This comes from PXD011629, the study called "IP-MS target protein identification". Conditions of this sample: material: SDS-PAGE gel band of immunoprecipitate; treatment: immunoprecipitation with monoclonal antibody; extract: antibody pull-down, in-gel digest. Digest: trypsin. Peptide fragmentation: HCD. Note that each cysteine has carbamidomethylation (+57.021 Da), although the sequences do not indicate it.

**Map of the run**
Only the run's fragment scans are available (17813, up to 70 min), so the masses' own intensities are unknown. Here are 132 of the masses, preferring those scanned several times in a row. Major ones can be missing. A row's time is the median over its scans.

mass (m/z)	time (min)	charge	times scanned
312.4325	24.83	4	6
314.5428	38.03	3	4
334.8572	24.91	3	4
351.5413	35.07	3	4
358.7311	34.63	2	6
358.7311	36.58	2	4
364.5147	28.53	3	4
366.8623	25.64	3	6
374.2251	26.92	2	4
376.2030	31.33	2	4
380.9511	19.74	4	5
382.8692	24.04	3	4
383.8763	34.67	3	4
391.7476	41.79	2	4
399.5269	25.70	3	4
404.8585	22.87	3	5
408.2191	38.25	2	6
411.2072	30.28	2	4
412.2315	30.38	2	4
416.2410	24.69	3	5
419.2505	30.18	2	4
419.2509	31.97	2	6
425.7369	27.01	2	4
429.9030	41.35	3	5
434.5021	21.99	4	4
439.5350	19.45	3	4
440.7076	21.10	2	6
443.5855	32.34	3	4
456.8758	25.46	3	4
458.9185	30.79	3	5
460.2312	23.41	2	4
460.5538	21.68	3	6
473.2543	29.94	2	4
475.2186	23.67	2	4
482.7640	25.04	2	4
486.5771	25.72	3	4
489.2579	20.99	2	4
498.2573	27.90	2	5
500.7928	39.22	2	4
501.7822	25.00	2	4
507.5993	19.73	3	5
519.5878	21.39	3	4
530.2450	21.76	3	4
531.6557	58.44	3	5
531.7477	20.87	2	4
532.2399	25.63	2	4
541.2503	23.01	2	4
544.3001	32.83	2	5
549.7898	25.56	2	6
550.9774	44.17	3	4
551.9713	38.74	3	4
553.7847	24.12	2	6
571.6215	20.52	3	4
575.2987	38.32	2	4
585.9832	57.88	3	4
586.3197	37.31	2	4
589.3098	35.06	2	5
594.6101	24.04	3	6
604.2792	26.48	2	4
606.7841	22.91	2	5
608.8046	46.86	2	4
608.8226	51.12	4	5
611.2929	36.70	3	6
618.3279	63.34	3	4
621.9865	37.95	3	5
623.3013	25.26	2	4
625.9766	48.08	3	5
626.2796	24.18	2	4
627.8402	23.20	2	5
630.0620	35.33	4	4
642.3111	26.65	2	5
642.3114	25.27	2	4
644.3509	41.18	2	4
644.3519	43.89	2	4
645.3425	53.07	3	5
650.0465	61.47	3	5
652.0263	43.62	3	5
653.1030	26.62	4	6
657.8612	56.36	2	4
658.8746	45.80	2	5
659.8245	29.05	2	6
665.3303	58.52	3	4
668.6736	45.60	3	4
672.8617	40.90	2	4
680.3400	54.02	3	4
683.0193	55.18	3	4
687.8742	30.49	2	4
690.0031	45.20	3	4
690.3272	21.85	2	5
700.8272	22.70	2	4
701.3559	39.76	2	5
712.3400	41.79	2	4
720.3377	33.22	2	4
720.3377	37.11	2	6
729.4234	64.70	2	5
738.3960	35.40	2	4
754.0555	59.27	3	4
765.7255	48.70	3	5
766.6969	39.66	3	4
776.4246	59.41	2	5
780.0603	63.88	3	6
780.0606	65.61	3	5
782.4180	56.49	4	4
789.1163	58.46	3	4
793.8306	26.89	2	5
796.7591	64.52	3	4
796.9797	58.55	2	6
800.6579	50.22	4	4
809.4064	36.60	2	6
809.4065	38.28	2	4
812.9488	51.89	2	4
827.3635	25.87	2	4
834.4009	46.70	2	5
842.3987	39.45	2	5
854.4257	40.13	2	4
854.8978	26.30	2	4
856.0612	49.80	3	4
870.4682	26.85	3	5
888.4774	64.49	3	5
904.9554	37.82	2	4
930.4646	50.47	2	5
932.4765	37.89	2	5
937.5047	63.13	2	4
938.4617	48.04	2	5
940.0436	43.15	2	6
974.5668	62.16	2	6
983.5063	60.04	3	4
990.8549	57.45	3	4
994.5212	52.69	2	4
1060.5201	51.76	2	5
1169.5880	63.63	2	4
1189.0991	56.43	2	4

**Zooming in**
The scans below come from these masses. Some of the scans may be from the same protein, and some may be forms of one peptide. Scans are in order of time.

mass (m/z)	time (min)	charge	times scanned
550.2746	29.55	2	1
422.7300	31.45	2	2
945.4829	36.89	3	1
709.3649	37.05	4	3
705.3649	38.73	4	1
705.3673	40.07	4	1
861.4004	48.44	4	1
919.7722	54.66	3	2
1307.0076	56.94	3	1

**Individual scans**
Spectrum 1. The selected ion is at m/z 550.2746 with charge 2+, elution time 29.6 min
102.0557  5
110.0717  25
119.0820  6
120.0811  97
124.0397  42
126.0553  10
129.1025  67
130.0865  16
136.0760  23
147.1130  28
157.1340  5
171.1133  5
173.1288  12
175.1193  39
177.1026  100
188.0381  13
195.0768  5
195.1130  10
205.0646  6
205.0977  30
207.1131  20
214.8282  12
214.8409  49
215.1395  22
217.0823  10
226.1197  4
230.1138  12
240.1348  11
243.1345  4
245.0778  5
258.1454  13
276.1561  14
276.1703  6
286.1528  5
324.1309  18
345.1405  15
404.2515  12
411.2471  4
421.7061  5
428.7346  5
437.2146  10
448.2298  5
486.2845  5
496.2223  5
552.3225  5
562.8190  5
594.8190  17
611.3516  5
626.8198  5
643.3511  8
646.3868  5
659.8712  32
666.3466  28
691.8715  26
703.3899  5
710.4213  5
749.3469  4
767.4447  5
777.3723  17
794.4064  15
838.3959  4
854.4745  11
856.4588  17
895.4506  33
Call: GFTQDFKEK - 99%
Peak labels: imm(E) = 102.0557, imm(F) = 120.0811, y1-H2O = 129.1025, y1-NH3 = 130.0865, y1 = 147.1130, a2 = 177.1026, b2 = 205.0977, y2-H2O = 258.1454, y2 = 276.1561, int. TQD = 345.1405, y3 = 404.2515, y7 2+ = 448.2298, y5 = 666.3466, y6-NH3 = 777.3723, y6 = 794.4064, y7 = 895.4506

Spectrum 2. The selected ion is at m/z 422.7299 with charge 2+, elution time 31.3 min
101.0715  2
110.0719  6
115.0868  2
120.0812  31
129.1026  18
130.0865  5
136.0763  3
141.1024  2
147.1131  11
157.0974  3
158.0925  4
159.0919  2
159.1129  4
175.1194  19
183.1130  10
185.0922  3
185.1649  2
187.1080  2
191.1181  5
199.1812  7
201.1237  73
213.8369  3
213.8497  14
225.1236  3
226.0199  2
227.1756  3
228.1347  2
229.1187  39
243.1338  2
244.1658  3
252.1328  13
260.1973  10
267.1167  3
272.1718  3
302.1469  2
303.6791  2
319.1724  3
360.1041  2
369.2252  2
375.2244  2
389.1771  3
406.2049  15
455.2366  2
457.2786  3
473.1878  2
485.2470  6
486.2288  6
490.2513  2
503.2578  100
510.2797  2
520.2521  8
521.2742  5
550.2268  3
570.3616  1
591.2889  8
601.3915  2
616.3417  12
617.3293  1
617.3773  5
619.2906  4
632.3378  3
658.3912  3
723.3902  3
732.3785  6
Call: DLLPSGSR - 99%
Peak labels: int. PS-CO = 157.0974, y1-NH3 = 158.0925, y1 = 175.1194, int. PS = 185.0922, int. LL-CO = 199.1812, a2 = 201.1237, int. LL = 227.1756, b2 = 229.1187, y5 2+ = 252.1328, y3-NH3 = 302.1469, y3 = 319.1724, y4-NH3 = 389.1771, y4 = 406.2049, y5-H2O = 485.2470, y5-NH3 = 486.2288, y5 = 503.2578, y6 = 616.3417

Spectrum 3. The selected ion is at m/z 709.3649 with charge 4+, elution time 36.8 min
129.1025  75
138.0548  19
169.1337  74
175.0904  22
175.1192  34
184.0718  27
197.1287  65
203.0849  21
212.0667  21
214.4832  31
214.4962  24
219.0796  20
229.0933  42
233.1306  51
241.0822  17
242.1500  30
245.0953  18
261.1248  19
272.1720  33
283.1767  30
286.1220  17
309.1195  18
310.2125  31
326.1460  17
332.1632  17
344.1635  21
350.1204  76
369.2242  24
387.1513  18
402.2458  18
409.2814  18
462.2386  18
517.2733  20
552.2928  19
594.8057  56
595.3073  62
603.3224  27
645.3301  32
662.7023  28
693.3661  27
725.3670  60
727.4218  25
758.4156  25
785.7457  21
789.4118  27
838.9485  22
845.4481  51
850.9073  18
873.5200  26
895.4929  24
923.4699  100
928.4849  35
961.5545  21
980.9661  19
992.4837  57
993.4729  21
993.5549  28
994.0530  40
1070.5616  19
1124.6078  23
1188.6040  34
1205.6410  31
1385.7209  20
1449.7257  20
Call: MAM[Oxidation]LQEEPVIVKPM[Oxidation]PGKPNTQNPPR - 60% / M[Oxidation]AMLQEEPVIVKPM[Oxidation]PGKPNTQNPPR - 35%
Peak labels under the best match: a2 = 175.0904, y1 = 175.1192, b2 = 203.0849, y2 = 272.1720, int. PGK = 283.1767, b3-CH4SO = 286.1220, int. PVI = 310.2125, int. AM[Oxidation]L = 332.1632, b3 = 350.1204, y3 = 369.2242, int. QEE = 387.1513, int. PVIV = 409.2814, y8 2+ = 462.2386, y11-NH3 2+ = 594.8057, y11-NH3 2+ isotope = 595.3073, y11 2+ = 603.3224, y18 3+ = 662.7023, b12 2+ = 693.3661, y13 2+ = 725.3670, y14 2+ = 789.4118, y15 2+ = 838.9485, y16 2+ = 895.4929, y8 = 923.4699, y18-CH4SO 2+ = 961.5545, y18 2+ = 993.5549, y18 2+ isotope = 994.0530, y11-NH3 = 1188.6040, y11 = 1205.6410, b12 = 1385.7209, y13 = 1449.7257

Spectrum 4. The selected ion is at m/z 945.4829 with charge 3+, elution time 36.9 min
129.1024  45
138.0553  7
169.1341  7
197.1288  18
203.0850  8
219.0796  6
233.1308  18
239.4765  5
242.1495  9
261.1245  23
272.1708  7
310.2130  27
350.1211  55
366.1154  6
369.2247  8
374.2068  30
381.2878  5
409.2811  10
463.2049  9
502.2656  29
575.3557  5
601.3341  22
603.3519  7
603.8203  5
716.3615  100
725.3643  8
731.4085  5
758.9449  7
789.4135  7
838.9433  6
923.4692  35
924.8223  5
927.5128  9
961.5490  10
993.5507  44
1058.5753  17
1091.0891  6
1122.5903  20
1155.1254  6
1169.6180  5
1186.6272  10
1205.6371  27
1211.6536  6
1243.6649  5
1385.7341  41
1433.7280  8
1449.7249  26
Call: M[Oxidation]AMLQEEPVIVKPM[Oxidation]PGKPNTQNPPR - 50% / MAM[Oxidation]LQEEPVIVKPM[Oxidation]PGKPNTQNPPR - 45%
Peak labels under the best match: int. PV-CO = 169.1341, int. PV = 197.1288, int. AM = 203.0850, b2 = 219.0796, int. LQ = 242.1495, y2 = 272.1708, int. PVI = 310.2130, b3 = 350.1211, y3 = 369.2247, int. PVIV = 409.2811, b4 = 463.2049, y13-H2O 2+ = 716.3615, y13 2+ = 725.3643, y14 2+ = 789.4135, y15 2+ = 838.9433, y8 = 923.4692, y18-CH4SO 2+ = 961.5490, y18 2+ = 993.5507, y20 2+ = 1122.5903, y21 2+ = 1186.6272, y11 = 1205.6371, y13-CH4SO = 1385.7341, y13 = 1449.7249

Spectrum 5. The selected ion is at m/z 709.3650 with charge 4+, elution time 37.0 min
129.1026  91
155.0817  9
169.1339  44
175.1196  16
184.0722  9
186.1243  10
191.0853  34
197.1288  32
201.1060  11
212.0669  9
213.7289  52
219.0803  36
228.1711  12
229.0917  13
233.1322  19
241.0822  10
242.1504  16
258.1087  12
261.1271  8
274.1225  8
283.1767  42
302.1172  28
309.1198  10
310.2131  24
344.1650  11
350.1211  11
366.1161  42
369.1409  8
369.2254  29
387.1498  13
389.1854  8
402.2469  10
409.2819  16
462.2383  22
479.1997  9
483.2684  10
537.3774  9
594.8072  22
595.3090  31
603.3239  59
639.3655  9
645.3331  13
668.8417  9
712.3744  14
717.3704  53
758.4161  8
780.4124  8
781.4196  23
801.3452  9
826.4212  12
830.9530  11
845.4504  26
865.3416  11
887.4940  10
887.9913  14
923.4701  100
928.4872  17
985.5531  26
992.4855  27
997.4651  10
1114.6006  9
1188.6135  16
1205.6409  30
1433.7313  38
Call: M[Oxidation]AM[Oxidation]LQEEPVIVKPMPGKPNTQNPPR - 99%
Peak labels: b2-CH4SO = 155.0817, int. PV-CO = 169.1339, y1 = 175.1196, int. GK = 186.1243, a2 = 191.0853, int. PV = 197.1288, b2 = 219.0803, int. VK = 228.1711, int. M[Oxidation]L-CO = 233.1322, int. LQ = 242.1504, int. QE = 258.1087, int. M[Oxidation]L = 261.1271, int. PGK = 283.1767, b3-CH4SO = 302.1172, int. PVI = 310.2131, b3 = 366.1161, int. QEE-H2O = 369.1409, y3 = 369.2254, int. QEE = 387.1498, int. M[Oxidation]LQ = 389.1854, int. PVIV = 409.2819, y8 2+ = 462.2383, b4 = 479.1997, y4 = 483.2684, int. PVIVK = 537.3774, y11-NH3 2+ = 594.8072, y11-NH3 2+ isotope = 595.3090, y11 2+ = 603.3239, y12 2+ = 668.8417, y6 = 712.3744, y13 2+ = 717.3704, y14 2+ = 781.4196, b7-CH4SO = 801.3452, y7 = 826.4212, y15 2+ = 830.9530, b7 = 865.3416, y16 2+ = 887.4940, y16 2+ isotope = 887.9913, y8 = 923.4701, y18 2+ = 985.5531, b9-CH4SO = 997.4651, y20 2+ = 1114.6006, y11-NH3 = 1188.6135, y11 = 1205.6409, y13 = 1433.7313

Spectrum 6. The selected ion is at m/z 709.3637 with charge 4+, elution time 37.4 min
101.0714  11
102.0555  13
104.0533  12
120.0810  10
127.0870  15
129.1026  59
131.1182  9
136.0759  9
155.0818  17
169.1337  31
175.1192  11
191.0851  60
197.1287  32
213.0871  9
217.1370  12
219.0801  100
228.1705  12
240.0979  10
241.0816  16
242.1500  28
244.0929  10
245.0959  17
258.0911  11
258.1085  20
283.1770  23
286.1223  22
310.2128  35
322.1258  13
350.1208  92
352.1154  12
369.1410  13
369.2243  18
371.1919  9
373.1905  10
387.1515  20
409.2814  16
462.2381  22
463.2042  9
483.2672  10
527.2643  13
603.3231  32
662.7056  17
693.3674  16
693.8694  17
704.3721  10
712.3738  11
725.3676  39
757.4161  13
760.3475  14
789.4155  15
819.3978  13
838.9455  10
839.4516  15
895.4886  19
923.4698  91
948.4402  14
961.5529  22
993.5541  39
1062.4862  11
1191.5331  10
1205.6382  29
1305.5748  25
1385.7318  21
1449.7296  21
The same precursor as scan 5 and at about the same time. A modification may sit on another residue here, which would move the fragments between the two sites. Shared peaks include that scan's y1, y3, y4, y6, y8, y8 2+, y11 and y11 2+.
Call: M[Oxidation]AMLQEEPVIVKPM[Oxidation]PGKPNTQNPPR - 95%
Peak labels: imm(Q) = 101.0714, imm(E) = 102.0555, imm(M) = 104.0533, b2-CH4SO = 155.0818, int. PV-CO = 169.1337, y1 = 175.1192, a2 = 191.0851, int. PV = 197.1287, b2 = 219.0801, int. VK = 228.1705, int. QE-H2O = 240.0979, int. LQ = 242.1500, int. PM[Oxidation] = 245.0959, int. QE = 258.1085, int. PGK = 283.1770, b3-CH4SO = 286.1223, int. PVI = 310.2128, a3 = 322.1258, b3 = 350.1208, int. QEE-H2O = 369.1410, y3 = 369.2243, int. LQE = 371.1919, int. MLQ = 373.1905, int. QEE = 387.1515, int. PVIV = 409.2814, y8 2+ = 462.2381, b4 = 463.2042, y4 = 483.2672, b5-CH4SO = 527.2643, y11 2+ = 603.3231, y18 3+ = 662.7056, b12 2+ = 693.3674, b12 2+ isotope = 693.8694, y6 = 712.3738, y13 2+ = 725.3676, y14-CH4SO 2+ = 757.4161, y14 2+ = 789.4155, y15 2+ = 838.9455, y15 2+ isotope = 839.4516, y16 2+ = 895.4886, y8 = 923.4698, y18-CH4SO 2+ = 961.5529, y18 2+ = 993.5541, y11 = 1205.6382, y13-CH4SO = 1385.7318, y13 = 1449.7296

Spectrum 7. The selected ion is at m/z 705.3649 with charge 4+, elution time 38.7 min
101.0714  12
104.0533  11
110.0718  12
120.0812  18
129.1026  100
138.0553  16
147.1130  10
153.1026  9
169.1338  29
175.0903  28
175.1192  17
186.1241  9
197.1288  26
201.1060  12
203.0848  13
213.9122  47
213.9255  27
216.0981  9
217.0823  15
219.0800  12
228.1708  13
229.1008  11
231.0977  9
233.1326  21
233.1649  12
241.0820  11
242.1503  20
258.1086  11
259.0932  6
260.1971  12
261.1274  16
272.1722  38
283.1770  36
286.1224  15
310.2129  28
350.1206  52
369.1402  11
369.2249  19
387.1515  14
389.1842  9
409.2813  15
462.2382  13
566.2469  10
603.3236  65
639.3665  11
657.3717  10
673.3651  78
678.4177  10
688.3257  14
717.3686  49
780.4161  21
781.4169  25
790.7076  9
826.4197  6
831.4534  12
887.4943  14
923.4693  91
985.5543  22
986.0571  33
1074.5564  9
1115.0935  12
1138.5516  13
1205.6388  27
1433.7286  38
Against scan 6, the neutral mass is about 16.00 Da lighter. The peaks in common include scan 6's b3, y1, y3, y8, y8 2+, y11 and y11 2+. Shifted by that mass, divided by the ion's charge: that scan's b2 to 203.0848, y13 to 1433.7286, y13 2+ to 717.3686, y14 2+ to 781.4169, y16 2+ to 887.4943.
Call: MAM[Oxidation]LQEEPVIVKPMPGKPNTQNPPR - 65% / M[Oxidation]AMLQEEPVIVKPMPGKPNTQNPPR - 35%
Peak labels under the best match: imm(Q) = 101.0714, imm(M) = 104.0533, a2 = 175.0903, y1 = 175.1192, b2 = 203.0848, y2 = 272.1722, int. PGK = 283.1770, b3-CH4SO = 286.1224, int. PVI = 310.2129, b3 = 350.1206, int. QEE-H2O = 369.1402, y3 = 369.2249, int. QEE = 387.1515, int. M[Oxidation]LQ = 389.1842, int. PVIV = 409.2813, y8 2+ = 462.2382, y11 2+ = 603.3236, y18 3+ = 657.3717, y13 2+ = 717.3686, y14 2+ = 781.4169, y7 = 826.4197, y16 2+ = 887.4943, y8 = 923.4693, y18 2+ = 985.5543, y18 2+ isotope = 986.0571, y11 = 1205.6388, y13 = 1433.7286

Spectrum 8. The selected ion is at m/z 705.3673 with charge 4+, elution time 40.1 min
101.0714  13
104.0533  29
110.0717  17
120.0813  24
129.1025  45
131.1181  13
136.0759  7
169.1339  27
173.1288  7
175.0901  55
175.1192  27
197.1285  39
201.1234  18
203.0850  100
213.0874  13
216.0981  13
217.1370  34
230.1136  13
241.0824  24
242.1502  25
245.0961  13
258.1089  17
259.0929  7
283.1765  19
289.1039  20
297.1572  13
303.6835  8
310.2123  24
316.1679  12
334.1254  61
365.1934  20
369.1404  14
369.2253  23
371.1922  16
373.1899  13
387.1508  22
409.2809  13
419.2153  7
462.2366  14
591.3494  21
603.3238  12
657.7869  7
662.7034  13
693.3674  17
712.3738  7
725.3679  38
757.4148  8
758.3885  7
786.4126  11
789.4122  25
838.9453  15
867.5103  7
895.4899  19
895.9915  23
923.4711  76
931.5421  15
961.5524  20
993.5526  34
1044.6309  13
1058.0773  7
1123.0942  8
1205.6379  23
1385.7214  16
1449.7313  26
Against scan 6, the neutral mass is about 15.99 Da lighter. Recurring here: scan 6's y11 2+, y13, y13 2+, y14 2+, y15 2+, y16 2+, y18 2+ and y18 3+.
Call: MAMLQEEPVIVKPM[Oxidation]PGKPNTQNPPR - 99%
Peak labels: imm(Q) = 101.0714, imm(M) = 104.0533, int. PV-CO = 169.1339, a2 = 175.0901, y1 = 175.1192, int. PV = 197.1285, b2 = 203.0850, int. NT = 216.0981, int. TQ = 230.1136, int. EE-H2O = 241.0824, int. LQ = 242.1502, int. PM[Oxidation] = 245.0961, int. QE = 258.1089, int. EE = 259.0929, int. PGK = 283.1765, int. PVI = 310.2123, int. AML = 316.1679, b3 = 334.1254, int. QEE-H2O = 369.1404, y3 = 369.2253, int. LQE = 371.1922, int. MLQ = 373.1899, int. QEE = 387.1508, int. PVIV = 409.2809, y8 2+ = 462.2366, y11 2+ = 603.3238, y18 3+ = 662.7034, y13-CH4SO 2+ = 693.3674, y6 = 712.3738, y13 2+ = 725.3679, y14-CH4SO 2+ = 757.4148, y14 2+ = 789.4122, y15 2+ = 838.9453, y16 2+ = 895.4899, y16 2+ isotope = 895.9915, y8 = 923.4711, y18-CH4SO 2+ = 961.5524, y18 2+ = 993.5526, y19 2+ = 1058.0773, y11 = 1205.6379, y13-CH4SO = 1385.7214, y13 = 1449.7313

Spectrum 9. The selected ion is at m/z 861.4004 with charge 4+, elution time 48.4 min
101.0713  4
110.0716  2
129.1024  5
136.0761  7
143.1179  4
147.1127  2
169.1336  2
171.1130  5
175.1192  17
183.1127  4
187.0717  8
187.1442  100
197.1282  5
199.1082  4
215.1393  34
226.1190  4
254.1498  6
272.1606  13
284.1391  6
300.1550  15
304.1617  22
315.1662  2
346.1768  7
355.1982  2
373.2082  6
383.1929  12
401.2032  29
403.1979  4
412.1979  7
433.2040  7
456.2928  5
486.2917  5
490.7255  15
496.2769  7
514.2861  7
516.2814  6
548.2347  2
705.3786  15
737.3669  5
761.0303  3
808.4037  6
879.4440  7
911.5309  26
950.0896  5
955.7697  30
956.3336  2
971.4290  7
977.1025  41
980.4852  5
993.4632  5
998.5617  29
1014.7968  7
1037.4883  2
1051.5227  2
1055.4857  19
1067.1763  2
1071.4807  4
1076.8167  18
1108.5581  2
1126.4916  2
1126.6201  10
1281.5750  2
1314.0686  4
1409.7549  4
Call: TLGEIPTYGLAGNREEQEELM[Oxidation]DFERDEER - 90%
Peak labels: imm(Q) = 101.0713, imm(Y) = 136.0761, int. LG-CO = 143.1179, int. LG = 171.1130, y1 = 175.1192, int. GE = 187.0717, a2 = 187.1442, b2-H2O = 197.1282, int. PT = 199.1082, b2 = 215.1393, b3-H2O = 254.1498, b3 = 272.1606, int. LGE = 300.1550, y2 = 304.1617, a4 = 373.2082, b4-H2O = 383.1929, b4 = 401.2032, y3 = 433.2040, a5 = 486.2917, y7 2+ = 490.7255, b5-H2O = 496.2769, b5 = 514.2861, y4 = 548.2347, y24 3+ = 977.1025, y25 3+ = 1014.7968, y27 3+ = 1076.8167

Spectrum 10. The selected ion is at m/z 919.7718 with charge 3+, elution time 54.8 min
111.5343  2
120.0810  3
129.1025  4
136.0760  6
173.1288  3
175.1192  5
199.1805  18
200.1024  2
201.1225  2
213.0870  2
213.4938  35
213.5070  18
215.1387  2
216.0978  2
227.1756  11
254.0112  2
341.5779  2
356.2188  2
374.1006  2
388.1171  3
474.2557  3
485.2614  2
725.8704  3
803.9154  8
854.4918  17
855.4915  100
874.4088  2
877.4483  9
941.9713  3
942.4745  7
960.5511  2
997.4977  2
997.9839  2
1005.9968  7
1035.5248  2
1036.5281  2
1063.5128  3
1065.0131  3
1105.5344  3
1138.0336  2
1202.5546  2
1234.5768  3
Call: LLEEM[Oxidation]DQEFGVSTLVEEEFGQRR - 90%
Peak labels: imm(F) = 120.0810, y1 = 175.1192, a2 = 199.1805, b2 = 227.1756, b3 = 356.2188, b4 = 485.2614, y12 2+ = 725.8704, y14 2+ = 803.9154, y15 2+ = 877.4483, y16 2+ = 941.9713, y17 2+ = 1005.9968, y18 2+ = 1063.5128

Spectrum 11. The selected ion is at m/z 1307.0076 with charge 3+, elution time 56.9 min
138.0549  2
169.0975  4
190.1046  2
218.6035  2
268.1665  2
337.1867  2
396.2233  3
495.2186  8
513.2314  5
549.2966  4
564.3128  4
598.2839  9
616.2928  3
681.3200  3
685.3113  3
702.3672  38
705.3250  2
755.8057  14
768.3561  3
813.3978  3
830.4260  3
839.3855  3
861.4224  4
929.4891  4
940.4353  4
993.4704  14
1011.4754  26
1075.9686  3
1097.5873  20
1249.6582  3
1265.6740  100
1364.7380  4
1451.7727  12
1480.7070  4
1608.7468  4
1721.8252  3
Call: no reliable match

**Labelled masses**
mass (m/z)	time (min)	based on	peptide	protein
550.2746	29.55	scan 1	GFTQDFKEK	SART1
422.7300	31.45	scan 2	DLLPSGSR	MIA3
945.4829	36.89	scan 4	M[Oxidation]AMLQEEPVIVKPM[Oxidation]PGKPNTQNPPR (site uncertain)	MIA3
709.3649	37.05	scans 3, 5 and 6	M[Oxidation]AM[Oxidation]LQEEPVIVKPMPGKPNTQNPPR	MIA3
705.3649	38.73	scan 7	MAM[Oxidation]LQEEPVIVKPMPGKPNTQNPPR (site uncertain)	MIA3
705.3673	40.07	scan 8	MAMLQEEPVIVKPM[Oxidation]PGKPNTQNPPR	MIA3
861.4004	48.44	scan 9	TLGEIPTYGLAGNREEQEELM[Oxidation]DFERDEER	SART1
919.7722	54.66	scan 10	LLEEM[Oxidation]DQEFGVSTLVEEEFGQRR	SART1
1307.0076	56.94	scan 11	unknown	-

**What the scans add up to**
- Scans 1, 9 and 10: 3 peptides of U4/U6.U5 tri-snRNP-associated protein 1 (SART1, O43290, Homo sapiens). These scans cover residues 223-245, 562-590 and 693-701 of its 800 residues.
- Scans 2, 3, 4, 5, 6, 7 and 8: 2 peptides of Transport and Golgi organization protein 1 homolog (MIA3, Q5JRA6, Homo sapiens). These scans cover residues 1633-1657 and 1878-1885 of its 1907 residues.